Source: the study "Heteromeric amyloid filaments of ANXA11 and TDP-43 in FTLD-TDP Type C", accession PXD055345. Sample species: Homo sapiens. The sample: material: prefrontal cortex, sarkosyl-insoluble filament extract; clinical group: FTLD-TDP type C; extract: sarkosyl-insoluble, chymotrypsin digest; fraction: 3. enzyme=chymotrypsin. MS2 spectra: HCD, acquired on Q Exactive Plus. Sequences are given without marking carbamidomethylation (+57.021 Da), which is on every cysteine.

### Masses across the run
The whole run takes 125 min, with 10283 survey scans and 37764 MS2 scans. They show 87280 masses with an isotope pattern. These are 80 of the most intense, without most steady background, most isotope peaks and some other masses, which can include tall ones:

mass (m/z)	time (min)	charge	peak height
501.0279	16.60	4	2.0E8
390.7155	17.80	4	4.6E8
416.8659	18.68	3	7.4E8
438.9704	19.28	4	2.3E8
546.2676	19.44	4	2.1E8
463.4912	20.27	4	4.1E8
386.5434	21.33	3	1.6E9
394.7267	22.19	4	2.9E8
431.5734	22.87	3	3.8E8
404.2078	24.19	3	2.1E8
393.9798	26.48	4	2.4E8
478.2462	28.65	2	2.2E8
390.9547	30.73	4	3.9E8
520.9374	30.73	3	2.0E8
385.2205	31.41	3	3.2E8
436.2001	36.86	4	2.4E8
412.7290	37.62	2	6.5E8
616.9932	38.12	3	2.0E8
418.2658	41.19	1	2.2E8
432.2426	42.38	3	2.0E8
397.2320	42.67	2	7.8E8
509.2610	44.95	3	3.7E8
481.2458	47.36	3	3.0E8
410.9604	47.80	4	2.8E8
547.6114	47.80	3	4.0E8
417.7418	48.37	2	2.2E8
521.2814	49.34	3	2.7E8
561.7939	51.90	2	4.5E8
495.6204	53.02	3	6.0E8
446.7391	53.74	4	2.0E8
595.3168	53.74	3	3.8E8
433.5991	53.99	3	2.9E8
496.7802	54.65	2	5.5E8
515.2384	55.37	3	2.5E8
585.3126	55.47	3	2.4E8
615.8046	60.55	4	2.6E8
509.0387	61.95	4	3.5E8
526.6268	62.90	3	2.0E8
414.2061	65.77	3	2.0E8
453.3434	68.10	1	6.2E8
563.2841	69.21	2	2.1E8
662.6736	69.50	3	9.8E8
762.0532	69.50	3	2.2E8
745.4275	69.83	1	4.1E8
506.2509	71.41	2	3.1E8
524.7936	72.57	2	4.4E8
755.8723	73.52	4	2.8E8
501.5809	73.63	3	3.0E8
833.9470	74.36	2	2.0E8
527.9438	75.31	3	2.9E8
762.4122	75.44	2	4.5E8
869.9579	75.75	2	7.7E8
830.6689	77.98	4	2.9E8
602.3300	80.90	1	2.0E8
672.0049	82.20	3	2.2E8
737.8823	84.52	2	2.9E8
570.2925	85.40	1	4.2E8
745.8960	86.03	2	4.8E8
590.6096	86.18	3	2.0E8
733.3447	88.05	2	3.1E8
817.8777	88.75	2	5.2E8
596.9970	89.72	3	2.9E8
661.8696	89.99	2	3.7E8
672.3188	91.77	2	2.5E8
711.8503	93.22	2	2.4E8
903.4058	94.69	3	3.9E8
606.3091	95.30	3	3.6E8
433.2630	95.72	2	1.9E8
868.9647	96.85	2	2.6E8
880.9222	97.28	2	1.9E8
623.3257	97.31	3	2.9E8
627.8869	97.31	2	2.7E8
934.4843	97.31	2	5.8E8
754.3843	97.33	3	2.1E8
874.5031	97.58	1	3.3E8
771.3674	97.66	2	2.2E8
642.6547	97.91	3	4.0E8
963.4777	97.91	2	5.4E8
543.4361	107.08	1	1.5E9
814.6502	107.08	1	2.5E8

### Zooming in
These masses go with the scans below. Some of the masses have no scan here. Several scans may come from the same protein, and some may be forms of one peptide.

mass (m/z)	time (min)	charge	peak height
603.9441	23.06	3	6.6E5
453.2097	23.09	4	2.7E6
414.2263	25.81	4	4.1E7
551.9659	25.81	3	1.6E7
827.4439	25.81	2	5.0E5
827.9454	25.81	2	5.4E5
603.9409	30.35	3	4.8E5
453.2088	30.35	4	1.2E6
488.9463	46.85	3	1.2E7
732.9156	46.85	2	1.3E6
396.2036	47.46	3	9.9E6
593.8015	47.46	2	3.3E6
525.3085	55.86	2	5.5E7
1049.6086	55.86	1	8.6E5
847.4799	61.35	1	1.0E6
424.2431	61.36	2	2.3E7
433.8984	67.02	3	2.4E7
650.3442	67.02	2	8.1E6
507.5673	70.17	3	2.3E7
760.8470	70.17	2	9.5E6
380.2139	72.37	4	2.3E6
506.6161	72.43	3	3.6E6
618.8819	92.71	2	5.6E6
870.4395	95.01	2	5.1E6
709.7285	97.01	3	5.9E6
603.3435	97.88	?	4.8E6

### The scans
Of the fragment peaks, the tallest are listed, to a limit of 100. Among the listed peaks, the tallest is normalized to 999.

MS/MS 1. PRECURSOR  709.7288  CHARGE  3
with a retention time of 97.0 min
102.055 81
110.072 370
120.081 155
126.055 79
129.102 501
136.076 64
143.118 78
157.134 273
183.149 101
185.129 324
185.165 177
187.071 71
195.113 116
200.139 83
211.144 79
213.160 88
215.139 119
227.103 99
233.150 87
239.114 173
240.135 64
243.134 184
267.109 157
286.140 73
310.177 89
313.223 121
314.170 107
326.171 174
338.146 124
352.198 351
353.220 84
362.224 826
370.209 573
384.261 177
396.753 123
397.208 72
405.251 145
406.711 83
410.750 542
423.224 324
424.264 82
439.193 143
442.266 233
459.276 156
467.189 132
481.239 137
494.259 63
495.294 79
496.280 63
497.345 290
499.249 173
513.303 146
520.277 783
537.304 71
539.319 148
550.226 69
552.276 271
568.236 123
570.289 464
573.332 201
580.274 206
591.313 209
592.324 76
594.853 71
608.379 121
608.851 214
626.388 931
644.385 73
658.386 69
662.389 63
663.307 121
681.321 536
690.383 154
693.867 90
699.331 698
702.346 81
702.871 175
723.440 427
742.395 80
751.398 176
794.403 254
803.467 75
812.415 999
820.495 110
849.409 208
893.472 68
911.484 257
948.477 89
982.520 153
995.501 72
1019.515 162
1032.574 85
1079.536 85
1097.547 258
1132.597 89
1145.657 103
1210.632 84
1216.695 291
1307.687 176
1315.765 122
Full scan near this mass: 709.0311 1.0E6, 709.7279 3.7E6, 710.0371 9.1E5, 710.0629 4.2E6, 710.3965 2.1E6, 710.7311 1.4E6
Rank 1: LAKAIEPPPLDAVIEAEHTL
P(correct): 0.99
Runners-up: none close
Labelled peaks:
- 233.150: y2 +TL
- 370.209: y3 +H
- 499.249: y4 +E
- 570.289: y5 +A
- 699.331: y6 +E
- 812.415: y7 +I
- 406.711: y7 2+
- 911.484: y8 +V
- 982.520: y9 +A
- 1097.547: y10 +D
- 1210.632: y11 +L
- 1307.687: y12 +P
- 702.871: y13 2+ +P
- 751.398: y14 2+ +P
- 185.129: b2 +LA
- 313.223: b3 +K
- 384.261: b4 +A
- 497.345: b5 +I
- 626.388: b6 +E
- 723.440: b7 +P
- 362.224: b7 2+
- 820.495: b8 +P
- 410.750: b8 2+
- 459.276: b9 2+ +P
- 1145.657: b11 +LD
- 573.332: b11 2+
- 1216.695: b12 +A
- 608.851: b12 2+
- 1315.765: b13 +V
- 658.386: b13 2+
- 215.139: y2-H2O
- 352.198: y3-H2O
- 481.239: y4-H2O
- 552.276: y5-H2O
- 681.321: y6-H2O
- 794.403: y7-H2O
- 893.472: y8-H2O
- 1079.536: y10-H2O
- 693.867: y13-H2O 2+
- 742.395: y14-H2O 2+
- 608.379: b6-H2O
- 353.220: b7-H2O 2+
- 803.467: b8-NH3
- 157.134: a2
- 183.149: int. PL-CO
- 185.165: int. VI-CO
- 187.071: int. DA
- 195.113: int. PP
- 200.139: int. AK
- 211.144: int. PL
- 213.160: int. VI
- 227.103: int. EP
- 239.114: int. HT
- 243.134: int. IE
- 267.109: int. EH
- 286.140: int. DAV
- 314.170: int. AIE
- 326.171: int. PLD
- 338.146: int. AEH
- 397.208: int. PLDA
- 405.251: int. PPPL
- 423.224: int. PPLD
- 439.193: int. AEHT
- 442.266: int. KAIE
- 467.189: int. EAEH
- 494.259: int. PPLDA
- 496.280: int. PLDAV
- 520.277: int. PPPLD
- 591.313: int. PPPLDA
- 102.055: imm E
- 110.072: imm H
Probably mixed in: RAYLESEVAISEELVQKY (3+), giving y2 310.177, y4 537.304, b7 849.409, b8 948.477, y8 995.501, b9 1019.515, b10 1132.597

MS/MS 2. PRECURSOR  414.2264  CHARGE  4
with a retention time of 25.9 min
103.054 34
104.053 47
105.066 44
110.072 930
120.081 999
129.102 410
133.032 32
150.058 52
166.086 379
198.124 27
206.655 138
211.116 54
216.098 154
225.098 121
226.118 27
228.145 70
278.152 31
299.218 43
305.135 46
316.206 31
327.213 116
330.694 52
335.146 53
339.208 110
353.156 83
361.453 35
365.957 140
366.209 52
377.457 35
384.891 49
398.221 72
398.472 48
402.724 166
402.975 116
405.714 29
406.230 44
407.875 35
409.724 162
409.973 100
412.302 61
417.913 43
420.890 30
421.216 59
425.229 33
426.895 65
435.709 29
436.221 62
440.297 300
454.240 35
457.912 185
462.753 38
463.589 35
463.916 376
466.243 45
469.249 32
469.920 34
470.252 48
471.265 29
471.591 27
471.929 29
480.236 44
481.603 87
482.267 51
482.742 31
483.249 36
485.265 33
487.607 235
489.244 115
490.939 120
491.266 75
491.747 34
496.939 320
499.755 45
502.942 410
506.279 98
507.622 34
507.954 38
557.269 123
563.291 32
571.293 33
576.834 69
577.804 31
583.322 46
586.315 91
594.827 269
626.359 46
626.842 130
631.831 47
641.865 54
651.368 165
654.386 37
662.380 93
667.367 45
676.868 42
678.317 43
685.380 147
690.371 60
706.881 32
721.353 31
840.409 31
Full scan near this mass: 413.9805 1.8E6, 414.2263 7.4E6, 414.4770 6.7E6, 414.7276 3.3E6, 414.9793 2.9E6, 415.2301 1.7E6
Rank 1: HSQIPREEQRKVF
P(correct): 0.99
Runners-up: none close
Labelled peaks:
- 166.086: y1 +F
- 339.208: y5 2+
- 594.827: y9 2+
- 651.368: y10 2+ +I
- 506.279: y12 3+ +SQ
- 225.098: b2 +HS
- 353.156: b3 +Q
- 466.243: b4 +I
- 563.291: b5 +P
- 489.244: b8 2+ +REE
- 421.216: b10 3+ +QR
- 463.916: b11 3+ +K
- 496.939: b12 3+ +V
- 330.694: y5-NH3 2+
- 586.315: y9-NH3 2+
- 706.881: y11-NH3 2+
- 335.146: b3-H2O
- 480.236: b8-H2O 2+
- 409.724: p-H2O 4+
- 409.973: p-NH3 4+
- 216.098: int. SQ
- 110.072: imm H
- 120.081: imm F

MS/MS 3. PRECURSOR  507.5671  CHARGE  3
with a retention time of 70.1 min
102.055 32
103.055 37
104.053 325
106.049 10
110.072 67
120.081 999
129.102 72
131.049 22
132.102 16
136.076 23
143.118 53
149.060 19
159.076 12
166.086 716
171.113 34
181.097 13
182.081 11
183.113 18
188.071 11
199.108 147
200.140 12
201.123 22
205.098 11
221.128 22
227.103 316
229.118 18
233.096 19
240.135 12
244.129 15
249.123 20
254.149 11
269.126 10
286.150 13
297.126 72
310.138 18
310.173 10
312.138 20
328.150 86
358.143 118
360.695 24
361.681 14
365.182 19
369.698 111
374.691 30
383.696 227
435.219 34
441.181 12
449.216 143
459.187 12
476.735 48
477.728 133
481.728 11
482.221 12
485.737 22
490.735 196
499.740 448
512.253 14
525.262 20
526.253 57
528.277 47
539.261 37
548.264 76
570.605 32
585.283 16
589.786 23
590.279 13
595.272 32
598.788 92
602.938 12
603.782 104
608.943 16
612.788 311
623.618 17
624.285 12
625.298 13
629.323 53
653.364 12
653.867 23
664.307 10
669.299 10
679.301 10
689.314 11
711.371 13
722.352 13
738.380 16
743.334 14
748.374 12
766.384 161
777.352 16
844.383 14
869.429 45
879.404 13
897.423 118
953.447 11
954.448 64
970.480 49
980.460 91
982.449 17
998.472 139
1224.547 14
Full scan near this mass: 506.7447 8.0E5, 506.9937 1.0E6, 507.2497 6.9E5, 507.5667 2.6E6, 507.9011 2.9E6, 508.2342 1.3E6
Rank 1: ERLETHMTPEMF
P(correct): 0.99
Runners-up: none close
Labelled peaks:
- 166.086: y1 +F
- 297.126: y2 +M
- 286.150: b2 +ER
- 528.277: b4 +LE
- 629.323: b5 +T
- 766.384: b6 +H
- 383.696: b6 2+
- 897.423: b7 +M
- 449.216: b7 2+
- 998.472: b8 +T
- 499.740: b8 2+
- 548.264: b9 2+ +P
- 612.788: b10 2+ +E
- 269.126: b2-NH3
- 748.374: b6-H2O
- 374.691: b6-H2O 2+
- 980.460: b8-H2O
- 490.735: b8-H2O 2+
- 539.261: b9-H2O 2+
- 603.782: b10-H2O 2+
- 669.299: b11-H2O 2+
- 102.055: a1
- 869.429: a7
- 970.480: a8
- 171.113: int. TP-CO
- 181.097: int. TP-H2O
- 199.108: int. TP
- 227.103: int. PE
- 233.096: int. MT
- 310.138: int. TPE-H2O
- 328.150: int. TPE
- 358.143: int. PEM
- 459.187: int. MTPE
- 104.053: imm M
- 110.072: imm H
- 120.081: imm F

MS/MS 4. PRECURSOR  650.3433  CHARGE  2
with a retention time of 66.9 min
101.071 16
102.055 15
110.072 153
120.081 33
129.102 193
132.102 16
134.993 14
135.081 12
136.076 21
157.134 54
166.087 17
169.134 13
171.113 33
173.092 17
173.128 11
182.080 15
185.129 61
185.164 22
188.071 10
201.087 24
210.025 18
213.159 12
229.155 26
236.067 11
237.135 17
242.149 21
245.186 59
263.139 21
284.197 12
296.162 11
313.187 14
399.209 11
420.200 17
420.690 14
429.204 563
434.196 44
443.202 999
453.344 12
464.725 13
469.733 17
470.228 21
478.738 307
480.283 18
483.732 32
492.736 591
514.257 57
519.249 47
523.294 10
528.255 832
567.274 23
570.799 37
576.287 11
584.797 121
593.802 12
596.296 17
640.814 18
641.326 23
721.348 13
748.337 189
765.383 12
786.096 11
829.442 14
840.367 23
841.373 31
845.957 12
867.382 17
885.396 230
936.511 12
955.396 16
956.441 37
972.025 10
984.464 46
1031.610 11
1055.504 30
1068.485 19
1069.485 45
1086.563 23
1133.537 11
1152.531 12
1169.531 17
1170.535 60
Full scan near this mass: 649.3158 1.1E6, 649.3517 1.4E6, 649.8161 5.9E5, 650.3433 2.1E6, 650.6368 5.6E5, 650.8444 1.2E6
Rank 1: AGNRFSDHVALL
P(correct): 0.99
Runners-up: none close
Labelled peaks:
- 132.102: y1 +L
- 245.186: y2 +L
- 399.209: b4
- 748.337: b7 +FSD
- 885.396: b8 +H
- 443.202: b8 2+
- 984.464: b9 +V
- 492.736: b9 2+
- 1055.504: b10 +A
- 528.255: b10 2+
- 584.797: b11 2+ +L
- 867.382: b8-H2O
- 434.196: b8-H2O 2+
- 483.732: b9-H2O 2+
- 519.249: b10-H2O 2+
- 576.287: b11-NH3 2+
- 101.071: a2
- 157.134: int. AL-CO
- 171.113: int. VA
- 185.129: int. AL
- 237.135: int. HV
- 284.197: int. VAL
- 110.072: imm H
- 120.081: imm F

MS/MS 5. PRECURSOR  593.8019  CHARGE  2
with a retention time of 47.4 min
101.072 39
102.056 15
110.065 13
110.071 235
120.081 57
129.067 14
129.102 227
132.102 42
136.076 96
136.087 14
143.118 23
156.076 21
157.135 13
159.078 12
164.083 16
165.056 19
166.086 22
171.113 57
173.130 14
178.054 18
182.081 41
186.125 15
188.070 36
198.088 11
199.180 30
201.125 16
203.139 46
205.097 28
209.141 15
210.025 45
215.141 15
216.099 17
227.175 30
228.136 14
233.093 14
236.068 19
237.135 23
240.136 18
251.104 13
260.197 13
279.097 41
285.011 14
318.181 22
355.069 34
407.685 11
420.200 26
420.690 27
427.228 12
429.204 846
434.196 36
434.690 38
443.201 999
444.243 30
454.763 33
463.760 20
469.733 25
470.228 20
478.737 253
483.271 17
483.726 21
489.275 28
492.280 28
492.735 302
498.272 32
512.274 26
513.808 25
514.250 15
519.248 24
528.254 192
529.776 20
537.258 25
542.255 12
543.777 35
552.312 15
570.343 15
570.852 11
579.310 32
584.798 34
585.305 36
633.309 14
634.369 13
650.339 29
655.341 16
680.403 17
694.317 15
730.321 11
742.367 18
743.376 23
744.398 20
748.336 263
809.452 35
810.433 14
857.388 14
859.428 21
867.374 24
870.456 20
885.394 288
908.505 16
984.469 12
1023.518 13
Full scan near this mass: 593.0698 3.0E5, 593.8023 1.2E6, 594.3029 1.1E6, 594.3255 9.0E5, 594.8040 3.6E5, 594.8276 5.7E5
Compared with scan 4, this peptide measures about 113.08 Da lighter. Shared peaks include that scan's b7, b8, b8 2+, b9, b9 2+, b10 2+ and y1.
Rank 1: AGNRFSDHVAL
P(correct): 0.99
Runners-up: none close
Labelled peaks:
- 132.102: y1 +L
- 203.139: y2 +A
- 529.776: y9 2+
- 129.067: b2 +AG
- 633.309: b6
- 748.336: b7 +D
- 885.394: b8 +H
- 443.201: b8 2+
- 984.469: b9 +V
- 492.735: b9 2+
- 528.254: b10 2+ +A
- 730.321: b7-H2O
- 434.196: b8-H2O 2+
- 434.690: b8-NH3 2+
- 483.726: b9-H2O 2+
- 519.248: b10-H2O 2+
- 101.072: a2
- 584.798: p-H2O 2+
- 143.118: int. VA-CO
- 171.113: int. VA
- 209.141: int. HV-CO
- 237.135: int. HV
- 110.071: imm H
- 120.081: imm F

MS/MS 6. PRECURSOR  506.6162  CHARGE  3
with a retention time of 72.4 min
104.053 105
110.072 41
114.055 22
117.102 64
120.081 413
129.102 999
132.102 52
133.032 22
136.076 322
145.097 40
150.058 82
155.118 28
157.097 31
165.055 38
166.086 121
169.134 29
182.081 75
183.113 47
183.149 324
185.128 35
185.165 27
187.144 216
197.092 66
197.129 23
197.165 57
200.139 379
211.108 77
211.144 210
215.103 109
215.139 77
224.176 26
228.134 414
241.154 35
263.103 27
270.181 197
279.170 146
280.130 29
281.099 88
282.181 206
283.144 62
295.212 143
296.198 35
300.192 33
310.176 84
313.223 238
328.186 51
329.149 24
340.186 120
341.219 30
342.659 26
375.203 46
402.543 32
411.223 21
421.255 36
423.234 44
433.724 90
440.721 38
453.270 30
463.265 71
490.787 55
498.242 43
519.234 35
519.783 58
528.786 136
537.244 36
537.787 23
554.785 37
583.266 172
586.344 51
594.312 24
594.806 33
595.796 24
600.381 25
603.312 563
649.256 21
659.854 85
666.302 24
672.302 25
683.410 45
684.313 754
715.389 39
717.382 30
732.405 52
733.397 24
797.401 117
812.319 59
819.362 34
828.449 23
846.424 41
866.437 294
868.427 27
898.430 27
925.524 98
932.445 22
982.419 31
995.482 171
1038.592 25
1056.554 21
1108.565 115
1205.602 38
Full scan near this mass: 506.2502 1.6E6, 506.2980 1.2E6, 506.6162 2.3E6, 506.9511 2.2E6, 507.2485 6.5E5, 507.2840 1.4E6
Rank 1: AKLPIEPRFGKMM
P(correct): 0.99
Runners-up: none close
Labelled peaks:
- 150.058: y1 +M
- 281.099: y2 +M
- 866.437: y7
- 433.724: y7 2+
- 995.482: y8 +E
- 498.242: y8 2+
- 1108.565: y9 +I
- 554.785: y9 2+
- 603.312: y10 2+ +P
- 402.543: y10 3+
- 659.854: y11 2+ +L
- 200.139: b2 +AK
- 313.223: b3 +L
- 594.312: y10-H2O 2+
- 715.389: y12-NH3 2+
- 183.113: b2-NH3
- 295.212: b3-H2O
- 296.198: b3-NH3
- 197.129: b4-NH3 2+
- 340.186: int. PIE
- 453.270: int. LPIE
- 586.344: int. PRFGK
- 717.382: int. PRFGKM
- 104.053: imm M
- 120.081: imm F

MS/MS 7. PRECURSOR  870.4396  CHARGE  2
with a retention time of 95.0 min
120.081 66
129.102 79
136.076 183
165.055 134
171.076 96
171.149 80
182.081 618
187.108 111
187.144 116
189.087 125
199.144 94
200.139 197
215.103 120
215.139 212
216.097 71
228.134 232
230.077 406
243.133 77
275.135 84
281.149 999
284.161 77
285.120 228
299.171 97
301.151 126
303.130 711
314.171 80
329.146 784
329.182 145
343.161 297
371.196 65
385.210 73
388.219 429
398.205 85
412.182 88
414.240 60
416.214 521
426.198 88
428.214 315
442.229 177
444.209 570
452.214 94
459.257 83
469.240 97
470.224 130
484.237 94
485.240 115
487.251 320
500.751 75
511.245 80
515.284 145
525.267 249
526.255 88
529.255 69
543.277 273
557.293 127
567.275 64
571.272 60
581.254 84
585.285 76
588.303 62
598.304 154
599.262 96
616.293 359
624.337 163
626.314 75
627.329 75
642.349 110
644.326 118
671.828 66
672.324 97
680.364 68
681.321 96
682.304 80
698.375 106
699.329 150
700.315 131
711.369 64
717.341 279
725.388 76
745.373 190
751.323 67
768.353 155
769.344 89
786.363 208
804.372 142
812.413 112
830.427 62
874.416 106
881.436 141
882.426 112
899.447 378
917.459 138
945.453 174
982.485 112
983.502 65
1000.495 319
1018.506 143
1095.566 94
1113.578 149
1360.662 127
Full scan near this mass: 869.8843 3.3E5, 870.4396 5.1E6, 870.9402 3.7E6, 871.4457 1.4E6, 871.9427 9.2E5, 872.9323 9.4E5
Rank 1: STNIAETSITINDVVY
P(correct): 0.99
Runners-up: none close
Labelled peaks:
- 182.081: y1 +Y
- 281.149: y2 +V
- 189.087: b2 +ST
- 303.130: b3 +N
- 416.214: b4 +I
- 487.251: b5 +A
- 616.293: b6 +E
- 717.341: b7 +T
- 804.372: b8 +S
- 917.459: b9 +I
- 1018.506: b10 +T
- 1360.662: b13 +IND
- 171.076: b2-H2O
- 285.120: b3-H2O
- 398.205: b4-H2O
- 469.240: b5-H2O
- 470.224: b5-NH3
- 599.262: b6-NH3
- 699.329: b7-H2O
- 700.315: b7-NH3
- 786.363: b8-H2O
- 899.447: b9-H2O
- 1000.495: b10-H2O
- 1113.578: b11-H2O
- 275.135: a3
- 388.219: a4
- 459.257: a5
- 588.303: a6
- 171.149: int. VV-CO
- 187.108: int. DV-CO
- 187.144: int. IT-CO
- 199.144: int. VV
- 200.139: int. NI-CO
- 215.103: int. DV
- 215.139: int. IT
- 216.097: int. TN
- 228.134: int. NI
- 230.077: int. ND
- 299.171: int. NIA
- 314.171: int. IAE
- 329.146: int. NDV
- 329.182: int. TNI
- 343.161: int. IND
- 428.214: int. NIAE
- 442.229: int. INDV
- 444.209: int. TIND
- 136.076: imm Y

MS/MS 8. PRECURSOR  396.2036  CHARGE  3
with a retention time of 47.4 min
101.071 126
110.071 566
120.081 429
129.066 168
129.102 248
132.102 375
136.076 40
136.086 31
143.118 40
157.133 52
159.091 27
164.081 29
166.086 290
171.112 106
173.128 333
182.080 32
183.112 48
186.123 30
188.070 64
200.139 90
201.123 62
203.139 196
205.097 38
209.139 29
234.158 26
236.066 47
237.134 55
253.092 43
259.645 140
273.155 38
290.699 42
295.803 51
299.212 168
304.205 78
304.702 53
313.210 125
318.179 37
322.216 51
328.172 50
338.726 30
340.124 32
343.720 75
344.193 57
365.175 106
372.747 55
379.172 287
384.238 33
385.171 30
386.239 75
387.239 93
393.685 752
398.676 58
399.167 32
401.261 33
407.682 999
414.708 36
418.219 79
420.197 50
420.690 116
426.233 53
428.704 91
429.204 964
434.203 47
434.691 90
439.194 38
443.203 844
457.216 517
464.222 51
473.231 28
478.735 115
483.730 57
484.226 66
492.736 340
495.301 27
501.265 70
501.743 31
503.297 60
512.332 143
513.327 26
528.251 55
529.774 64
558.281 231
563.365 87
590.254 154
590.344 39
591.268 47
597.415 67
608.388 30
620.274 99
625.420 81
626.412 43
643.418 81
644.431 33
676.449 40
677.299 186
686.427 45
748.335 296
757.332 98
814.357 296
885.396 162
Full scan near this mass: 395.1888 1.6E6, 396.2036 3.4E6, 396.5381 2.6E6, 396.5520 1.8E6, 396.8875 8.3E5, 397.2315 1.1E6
The same neutral mass as scan 5, at another charge and at about the same time. The peaks in common include scan 5's b7, b8, b8 2+, b9 2+, b10 2+, y1, y2 and y9 2+.
Rank 1: AGNRFSDHVAL
P(correct): 0.99
Runners-up: none close
Labelled peaks:
- 132.102: y1 +L
- 203.139: y2 +A
- 529.774: y9 2+
- 558.281: y10 2+ +G
- 129.066: b2 +AG
- 748.335: b7
- 885.396: b8 +H
- 443.203: b8 2+
- 492.736: b9 2+ +V
- 528.251: b10 2+ +A
- 434.691: b8-NH3 2+
- 483.730: b9-H2O 2+
- 484.226: b9-NH3 2+
- 101.071: a2
- 328.172: int. GNR
- 340.124: int. SDH
- 418.219: int. NRF
- 439.194: int. SDHV
- 110.071: imm H
- 120.081: imm F

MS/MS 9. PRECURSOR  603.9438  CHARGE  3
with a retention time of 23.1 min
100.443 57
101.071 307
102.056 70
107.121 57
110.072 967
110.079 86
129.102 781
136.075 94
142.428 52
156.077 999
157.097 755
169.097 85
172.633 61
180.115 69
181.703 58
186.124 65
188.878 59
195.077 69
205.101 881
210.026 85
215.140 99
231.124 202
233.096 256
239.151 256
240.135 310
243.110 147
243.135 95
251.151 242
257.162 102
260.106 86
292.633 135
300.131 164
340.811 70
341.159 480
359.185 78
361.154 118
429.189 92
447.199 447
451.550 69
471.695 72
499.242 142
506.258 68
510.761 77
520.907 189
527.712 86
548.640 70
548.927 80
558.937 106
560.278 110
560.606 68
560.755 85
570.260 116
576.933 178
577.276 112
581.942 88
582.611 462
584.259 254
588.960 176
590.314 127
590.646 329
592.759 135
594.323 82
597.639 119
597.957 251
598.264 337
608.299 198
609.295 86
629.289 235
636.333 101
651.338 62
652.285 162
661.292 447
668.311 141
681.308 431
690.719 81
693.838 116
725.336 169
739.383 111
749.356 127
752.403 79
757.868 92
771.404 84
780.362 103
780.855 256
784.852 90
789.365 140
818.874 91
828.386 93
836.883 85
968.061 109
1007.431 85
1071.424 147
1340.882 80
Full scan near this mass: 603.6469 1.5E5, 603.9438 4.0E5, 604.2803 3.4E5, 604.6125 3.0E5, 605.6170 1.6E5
Rank 1: TMQKHLEM(ox)NPHFGSH
P(correct): 0.99
Runners-up: none close
Labelled peaks:
- 156.077: y1 +H
- 243.110: y2 +S
- 300.131: y3 +G
- 447.199: y4 +F
- 584.259: y5 +H
- 292.633: y5 2+
- 681.308: y6 +P
- 341.159: y6 2+
- 471.695: y8 2+ +M(ox)N
- 1071.424: y9 +E
- 592.759: y10 2+ +L
- 661.292: y11 2+ +H
- 725.336: y12 2+ +K
- 789.365: y13 2+ +Q
- 570.260: y14 3+ +M
- 233.096: b2 +TM
- 361.154: b3 +Q
- 739.383: b6 +KHL
- 429.189: y4-H2O
- 1007.431: y9-CH4SO
- 527.712: y9-NH3 2+
- 629.289: y11-CH4SO 2+
- 652.285: y11-H2O 2+
- 780.362: y13-H2O 2+
- 780.855: y13-NH3 2+
- 608.299: b5-H2O
- 499.242: b8-H2O 2+
- 818.874: b14-H2O 2+
- 205.101: a2
- 582.611: p-CH4SO 3+
- 598.264: p-NH3 3+
- 215.140: int. LE-CO
- 243.135: int. LE
- 251.151: int. HL
- 257.162: int. QK
- 260.106: int. MQ
- 101.071: imm Q
- 102.056: imm E
- 110.072: imm H

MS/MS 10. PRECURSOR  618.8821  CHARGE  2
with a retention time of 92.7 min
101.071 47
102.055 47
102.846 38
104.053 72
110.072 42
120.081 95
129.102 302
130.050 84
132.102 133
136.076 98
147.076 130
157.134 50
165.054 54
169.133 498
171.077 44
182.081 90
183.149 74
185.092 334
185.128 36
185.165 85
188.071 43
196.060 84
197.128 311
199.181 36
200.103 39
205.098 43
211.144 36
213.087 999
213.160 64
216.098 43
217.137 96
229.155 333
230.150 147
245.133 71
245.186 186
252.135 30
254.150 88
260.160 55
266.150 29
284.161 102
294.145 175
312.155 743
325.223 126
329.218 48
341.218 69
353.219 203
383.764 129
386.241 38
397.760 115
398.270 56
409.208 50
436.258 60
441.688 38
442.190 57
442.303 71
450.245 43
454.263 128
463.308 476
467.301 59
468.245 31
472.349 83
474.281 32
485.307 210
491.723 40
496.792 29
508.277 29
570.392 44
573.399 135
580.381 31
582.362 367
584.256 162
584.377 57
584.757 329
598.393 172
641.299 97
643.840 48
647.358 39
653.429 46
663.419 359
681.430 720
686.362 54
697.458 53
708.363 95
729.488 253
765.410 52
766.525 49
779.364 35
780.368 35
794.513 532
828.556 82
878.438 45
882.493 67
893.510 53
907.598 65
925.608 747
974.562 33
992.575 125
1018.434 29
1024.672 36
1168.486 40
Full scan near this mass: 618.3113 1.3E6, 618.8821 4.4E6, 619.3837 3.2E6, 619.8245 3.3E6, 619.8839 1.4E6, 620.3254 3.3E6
Rank 1: DPVPVGVTKVIL
P(correct): 0.99
Runners-up: none close
Labelled peaks:
- 132.102: y1 +L
- 245.186: y2 +I
- 472.349: y4 +KV
- 573.399: y5 +T
- 729.488: y7 +GV
- 828.556: y8 +V
- 925.608: y9 +P
- 463.308: y9 2+
- 1024.672: y10 +V
- 213.087: b2 +DP
- 312.155: b3 +V
- 409.208: b4 +P
- 508.277: b5 +V
- 765.410: b8 +GVT
- 893.510: b9 +K
- 992.575: b10 +V
- 496.792: b10 2+
- 907.598: y9-H2O
- 294.145: b3-H2O
- 974.562: b10-H2O
- 185.092: a2
- 284.161: a3
- 254.150: int. PVG
- 329.218: int. VTK
- 353.219: int. VPVG
- 386.241: int. GVTK
- 442.303: int. TKVI
- 454.263: int. PVGVT
- 582.362: int. PVGVTK

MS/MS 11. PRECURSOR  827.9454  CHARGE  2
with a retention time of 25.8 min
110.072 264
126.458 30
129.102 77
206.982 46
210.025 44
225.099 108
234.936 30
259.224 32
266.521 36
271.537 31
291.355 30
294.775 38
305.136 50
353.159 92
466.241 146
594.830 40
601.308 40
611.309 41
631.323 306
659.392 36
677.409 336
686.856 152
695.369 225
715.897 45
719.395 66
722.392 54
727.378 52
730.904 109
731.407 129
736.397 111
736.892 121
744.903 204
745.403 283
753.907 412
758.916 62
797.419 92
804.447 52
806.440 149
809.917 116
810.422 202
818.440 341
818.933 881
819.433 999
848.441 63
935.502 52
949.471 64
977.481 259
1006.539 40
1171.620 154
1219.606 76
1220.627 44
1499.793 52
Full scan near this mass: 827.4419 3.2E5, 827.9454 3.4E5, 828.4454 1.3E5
Rank 1: HSQIPREEQRKVF picked at isotope +1
P(correct): 0.99
Runners-up: none close
Labelled peaks:
- 677.409: y5
- 935.502: y7 +EE
- 594.830: y9 2+ +PR
- 758.916: y12 2+ +SQI
- 225.099: b2 +HS
- 353.159: b3 +Q
- 466.241: b4 +I
- 719.395: b6 +PR
- 848.441: b7 +E
- 977.481: b8 +E
- 631.323: b10 2+ +QR
- 695.369: b11 2+ +K
- 744.903: b12 2+ +V
- 1171.620: y9-NH3
- 1499.793: y12-NH3
- 686.856: b11-NH3 2+
- 736.397: b12-NH3 2+
- 818.440: p-H2O 2+
- 818.933: p-NH3 2+
- 110.072: imm H
- 745.403: b12 2+ isotope
- 819.433: p-NH3 2+ isotope

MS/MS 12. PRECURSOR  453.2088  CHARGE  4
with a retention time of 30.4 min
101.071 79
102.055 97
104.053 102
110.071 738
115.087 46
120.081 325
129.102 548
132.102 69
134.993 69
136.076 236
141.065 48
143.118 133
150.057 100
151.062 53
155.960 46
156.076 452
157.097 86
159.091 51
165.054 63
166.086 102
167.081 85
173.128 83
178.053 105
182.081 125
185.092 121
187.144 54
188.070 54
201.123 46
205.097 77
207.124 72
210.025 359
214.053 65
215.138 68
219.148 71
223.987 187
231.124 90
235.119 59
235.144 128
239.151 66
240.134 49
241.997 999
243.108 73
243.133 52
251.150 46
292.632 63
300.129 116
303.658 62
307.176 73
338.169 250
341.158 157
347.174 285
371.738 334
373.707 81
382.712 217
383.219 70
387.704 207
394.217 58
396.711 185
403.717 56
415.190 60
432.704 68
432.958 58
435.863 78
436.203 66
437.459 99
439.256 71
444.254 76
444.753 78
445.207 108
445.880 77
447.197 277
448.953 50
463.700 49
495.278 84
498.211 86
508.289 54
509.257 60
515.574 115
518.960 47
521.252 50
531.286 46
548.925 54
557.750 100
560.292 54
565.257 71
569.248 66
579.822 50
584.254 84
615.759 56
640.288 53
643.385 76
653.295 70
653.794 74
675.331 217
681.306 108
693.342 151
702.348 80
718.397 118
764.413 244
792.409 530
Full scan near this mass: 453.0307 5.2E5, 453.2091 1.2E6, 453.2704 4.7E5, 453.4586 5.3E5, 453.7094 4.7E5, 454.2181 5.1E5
Same neutral mass as scan 9, at another charge, but 7 min later. A modification may sit on another residue here, which would move the fragments between the two sites. Recurring here: that scan's y1, y2, y3, y4, y5, y5 2+, y6 and y6 2+.
Rank 1: TM(ox)QKHLEMNPHFGSH
P(correct): 0.85
Runners-up: TMQKHLEM(ox)NPHFGSH, probability 0.10
Labelled peaks, taking the likeliest candidate:
- 156.076: y1 +H
- 243.108: y2 +S
- 300.129: y3 +G
- 447.197: y4 +F
- 584.254: y5 +H
- 292.632: y5 2+
- 681.306: y6 +P
- 341.158: y6 2+
- 463.700: y8 2+ +MN
- 653.295: y11 2+ +HLE
- 435.863: y11 3+
- 521.252: y13 3+ +QK
- 565.257: b9 2+
- 185.092: b2-CH4SO
- 448.953: p-NH3 4+
- 394.217: int. QKH
- 508.289: int. KHLE
- 101.071: imm Q
- 102.055: imm E
- 104.053: imm M
- 110.071: imm H
- 120.081: imm F
- 653.794: y11 2+ isotope

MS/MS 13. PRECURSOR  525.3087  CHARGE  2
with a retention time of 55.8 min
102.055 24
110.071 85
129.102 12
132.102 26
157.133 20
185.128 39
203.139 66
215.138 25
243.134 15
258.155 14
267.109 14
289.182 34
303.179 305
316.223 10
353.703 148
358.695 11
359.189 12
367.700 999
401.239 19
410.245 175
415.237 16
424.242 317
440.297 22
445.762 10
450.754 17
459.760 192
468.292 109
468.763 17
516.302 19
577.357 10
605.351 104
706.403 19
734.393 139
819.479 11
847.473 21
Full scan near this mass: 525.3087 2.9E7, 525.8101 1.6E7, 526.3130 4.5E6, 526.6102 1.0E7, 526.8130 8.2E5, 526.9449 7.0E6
Rank 1: RTPLHEIAL
P(correct): 0.99
Runners-up: none close
Labelled peaks:
- 132.102: y1 +L
- 203.139: y2 +A
- 316.223: y3 +I
- 258.155: b2 +RT
- 468.292: b4 +PL
- 605.351: b5 +H
- 303.179: b5 2+
- 734.393: b6 +E
- 367.700: b6 2+
- 847.473: b7 +I
- 424.242: b7 2+
- 459.760: b8 2+ +A
- 185.128: y2-H2O
- 358.695: b6-H2O 2+
- 359.189: b6-NH3 2+
- 415.237: b7-H2O 2+
- 450.754: b8-H2O 2+
- 440.297: a4
- 577.357: a5
- 819.479: a7
- 516.302: p-H2O 2+
- 215.138: int. EI-CO
- 243.134: int. EI
- 267.109: int. HE
- 102.055: imm E
- 110.071: imm H

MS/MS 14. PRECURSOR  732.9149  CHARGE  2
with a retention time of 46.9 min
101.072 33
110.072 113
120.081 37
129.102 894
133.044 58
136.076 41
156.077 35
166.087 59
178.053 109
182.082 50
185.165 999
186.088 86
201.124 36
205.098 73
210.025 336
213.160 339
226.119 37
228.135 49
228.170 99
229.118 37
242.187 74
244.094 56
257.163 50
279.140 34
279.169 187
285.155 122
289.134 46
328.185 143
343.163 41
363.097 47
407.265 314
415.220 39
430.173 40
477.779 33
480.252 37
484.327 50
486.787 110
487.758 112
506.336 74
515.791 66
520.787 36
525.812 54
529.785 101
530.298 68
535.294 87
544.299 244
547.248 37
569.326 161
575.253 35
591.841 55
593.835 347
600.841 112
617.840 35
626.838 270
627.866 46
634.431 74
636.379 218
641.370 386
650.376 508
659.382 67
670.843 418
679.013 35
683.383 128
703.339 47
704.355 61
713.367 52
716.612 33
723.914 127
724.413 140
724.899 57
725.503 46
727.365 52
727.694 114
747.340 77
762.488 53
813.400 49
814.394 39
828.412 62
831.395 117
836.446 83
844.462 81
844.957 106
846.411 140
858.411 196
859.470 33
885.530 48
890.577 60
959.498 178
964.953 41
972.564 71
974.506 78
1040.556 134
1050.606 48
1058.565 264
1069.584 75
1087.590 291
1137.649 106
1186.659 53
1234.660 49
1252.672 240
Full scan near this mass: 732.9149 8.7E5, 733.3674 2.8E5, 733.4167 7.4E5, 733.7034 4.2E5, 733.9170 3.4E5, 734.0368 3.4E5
Rank 1: VIDSCKQKVKLF
P(correct): 0.99
Runners-up: none close
Labelled peaks:
- 166.087: y1 +F
- 279.169: y2 +L
- 407.265: y3 +K
- 506.336: y4 +V
- 634.431: y5 +K
- 762.488: y6 +Q
- 890.577: y7 +K
- 1050.606: y8 +C
- 525.812: y8 2+
- 1137.649: y9 +S
- 569.326: y9 2+
- 1252.672: y10 +D
- 626.838: y10 2+
- 683.383: y11 2+ +I
- 213.160: b2 +VI
- 328.185: b3 +D
- 415.220: b4 +S
- 575.253: b5 +C
- 703.339: b6 +K
- 831.395: b7 +Q
- 959.498: b8 +K
- 480.252: b8 2+
- 1058.565: b9 +V
- 529.785: b9 2+
- 1186.659: b10 +K
- 593.835: b10 2+
- 650.376: b11 2+ +L
- 1234.660: y10-H2O
- 617.840: y10-H2O 2+
- 813.400: b7-H2O
- 1040.556: b9-H2O
- 520.787: b9-H2O 2+
- 641.370: b11-H2O 2+
- 185.165: a2
- 723.914: p-H2O 2+
- 724.413: p-NH3 2+
- 201.124: int. ID-CO
- 228.170: int. KV
- 229.118: int. ID
- 242.187: int. KL
- 257.163: int. KQ
- 289.134: int. CK
- 363.097: int. DSC
- 484.327: int. KQKV
- 101.072: imm Q
- 120.081: imm F
- 133.044: imm C(cam)

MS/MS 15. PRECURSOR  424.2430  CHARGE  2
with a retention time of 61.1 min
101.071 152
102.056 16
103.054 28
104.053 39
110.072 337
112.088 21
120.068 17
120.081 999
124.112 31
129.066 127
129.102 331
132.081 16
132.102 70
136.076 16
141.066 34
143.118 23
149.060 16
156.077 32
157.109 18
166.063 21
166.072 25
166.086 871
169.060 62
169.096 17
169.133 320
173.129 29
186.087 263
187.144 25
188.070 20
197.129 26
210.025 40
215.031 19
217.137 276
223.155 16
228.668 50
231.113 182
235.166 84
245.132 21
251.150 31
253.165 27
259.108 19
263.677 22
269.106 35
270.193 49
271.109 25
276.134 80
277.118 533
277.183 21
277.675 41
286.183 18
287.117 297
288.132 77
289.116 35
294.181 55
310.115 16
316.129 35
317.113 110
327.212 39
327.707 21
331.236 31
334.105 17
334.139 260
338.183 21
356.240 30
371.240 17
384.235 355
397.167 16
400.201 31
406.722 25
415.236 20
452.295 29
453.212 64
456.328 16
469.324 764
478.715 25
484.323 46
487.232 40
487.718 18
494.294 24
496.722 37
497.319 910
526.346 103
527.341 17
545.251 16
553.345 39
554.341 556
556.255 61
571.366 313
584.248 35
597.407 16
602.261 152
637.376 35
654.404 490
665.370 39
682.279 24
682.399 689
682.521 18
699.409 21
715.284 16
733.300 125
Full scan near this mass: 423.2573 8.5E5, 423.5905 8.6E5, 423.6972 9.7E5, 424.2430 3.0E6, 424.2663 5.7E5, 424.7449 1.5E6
Rank 1: RLGGIGQF
P(correct): 0.99
Runners-up: none close
Labelled peaks:
- 166.086: y1 +F
- 270.193: b2 +RL
- 327.212: b3 +G
- 384.235: b4 +G
- 497.319: b5 +I
- 554.341: b6 +G
- 277.675: b6 2+
- 682.399: b7 +Q
- 276.134: y2-H2O
- 277.118: y2-NH3
- 334.139: y3-NH3
- 253.165: b2-NH3
- 665.370: b7-NH3
- 356.240: a4
- 469.324: a5
- 526.346: a6
- 654.404: a7
- 415.236: p-H2O 2+
- 186.087: int. GQ
- 101.071: imm Q
- 112.088: imm R-NH3
- 120.081: imm F

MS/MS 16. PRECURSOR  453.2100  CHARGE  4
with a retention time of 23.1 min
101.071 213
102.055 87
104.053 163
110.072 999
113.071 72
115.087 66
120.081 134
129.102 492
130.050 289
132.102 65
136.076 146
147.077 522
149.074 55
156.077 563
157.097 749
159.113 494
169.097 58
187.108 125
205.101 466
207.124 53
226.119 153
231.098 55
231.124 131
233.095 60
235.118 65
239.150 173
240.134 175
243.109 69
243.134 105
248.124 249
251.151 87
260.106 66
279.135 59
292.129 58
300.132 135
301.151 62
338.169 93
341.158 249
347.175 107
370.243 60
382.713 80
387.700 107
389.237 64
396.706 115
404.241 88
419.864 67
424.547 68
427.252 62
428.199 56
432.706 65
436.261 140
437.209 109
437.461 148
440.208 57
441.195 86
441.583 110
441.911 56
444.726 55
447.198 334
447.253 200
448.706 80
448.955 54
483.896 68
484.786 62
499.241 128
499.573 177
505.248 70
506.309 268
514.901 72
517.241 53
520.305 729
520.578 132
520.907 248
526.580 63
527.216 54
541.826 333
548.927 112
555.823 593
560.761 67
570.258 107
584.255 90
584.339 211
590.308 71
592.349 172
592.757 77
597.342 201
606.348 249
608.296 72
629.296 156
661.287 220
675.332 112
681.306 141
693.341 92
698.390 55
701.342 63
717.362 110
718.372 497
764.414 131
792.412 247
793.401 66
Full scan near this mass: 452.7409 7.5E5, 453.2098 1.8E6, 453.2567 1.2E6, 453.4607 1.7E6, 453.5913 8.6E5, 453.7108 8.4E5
The same neutral mass as scan 9, in a different charge state and at about the same time. Recurring here: scan 9's y3, y4, y5, y6, y6 2+, y10 2+, y11 2+ and y14 3+.
Rank 1: TMQKHLEM(ox)NPHFGSH
P(correct): 0.99
Runners-up: none close
Labelled peaks:
- 156.077: y1 +H
- 243.109: y2 +S
- 300.132: y3 +G
- 447.198: y4 +F
- 584.255: y5 +H
- 681.306: y6 +P
- 341.158: y6 2+
- 592.757: y10 2+
- 661.287: y11 2+ +H
- 441.195: y11 3+
- 483.896: y12 3+ +K
- 526.580: y13 3+ +Q
- 570.258: y14 3+ +M
- 233.095: b2 +TM
- 527.216: y9-H2O 2+
- 560.761: y10-CH4SO 2+
- 608.296: b5-H2O
- 499.241: b8-H2O 2+
- 205.101: a2
- 437.209: p-CH4SO 4+
- 448.706: p-H2O 4+
- 448.955: p-NH3 4+
- 292.129: int. FGS
- 101.071: imm Q
- 102.055: imm E
- 104.053: imm M
- 110.072: imm H
- 120.081: imm F
- 437.461: p-CH4SO 4+ isotope

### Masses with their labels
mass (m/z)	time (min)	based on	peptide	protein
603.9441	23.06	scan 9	TMQKHLEM(ox)NPHFGSH	DHX9
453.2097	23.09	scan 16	TMQKHLEM(ox)NPHFGSH	DHX9
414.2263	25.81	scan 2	HSQIPREEQRKVF	DHX9
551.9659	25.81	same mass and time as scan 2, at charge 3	HSQIPREEQRKVF	DHX9
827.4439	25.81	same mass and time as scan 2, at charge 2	HSQIPREEQRKVF	DHX9
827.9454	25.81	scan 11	HSQIPREEQRKVF picked at isotope +1	DHX9
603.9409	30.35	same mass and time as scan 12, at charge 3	TM(ox)QKHLEMNPHFGSH (site uncertain)	DHX9
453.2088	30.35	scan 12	TM(ox)QKHLEMNPHFGSH (site uncertain)	DHX9
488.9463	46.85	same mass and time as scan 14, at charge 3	VIDSCKQKVKLF	DHX9
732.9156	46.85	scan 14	VIDSCKQKVKLF	DHX9
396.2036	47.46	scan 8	AGNRFSDHVAL	DHX9
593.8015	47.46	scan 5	AGNRFSDHVAL	DHX9
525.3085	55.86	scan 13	RTPLHEIAL	DHX9
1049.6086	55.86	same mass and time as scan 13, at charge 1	RTPLHEIAL	DHX9
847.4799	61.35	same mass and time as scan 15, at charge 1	RLGGIGQF	DHX9
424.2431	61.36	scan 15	RLGGIGQF	DHX9
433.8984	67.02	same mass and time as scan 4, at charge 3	AGNRFSDHVALL	DHX9
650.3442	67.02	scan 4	AGNRFSDHVALL	DHX9
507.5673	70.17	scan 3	ERLETHMTPEMF	DHX9
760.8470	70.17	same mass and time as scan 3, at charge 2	ERLETHMTPEMF	DHX9
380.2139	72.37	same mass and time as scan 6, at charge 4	AKLPIEPRFGKMM	DHX9
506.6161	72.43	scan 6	AKLPIEPRFGKMM	DHX9
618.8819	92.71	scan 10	DPVPVGVTKVIL	DHX9
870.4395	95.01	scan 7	STNIAETSITINDVVY	DHX9
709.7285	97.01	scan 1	LAKAIEPPPLDAVIEAEHTL	DHX9
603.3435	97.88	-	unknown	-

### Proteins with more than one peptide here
- Scans 1, 2, 3, 4, 5, 6, 7, 8, 9, 10, 11, 12, 13, 14, 15 and 16: 12 peptides of ATP-dependent RNA helicase A (DHX9, Q08211). These scans cover residues 665-679, 687-739, 783-803, 809-836, 856-868 and 908-919 of its 1270 residues.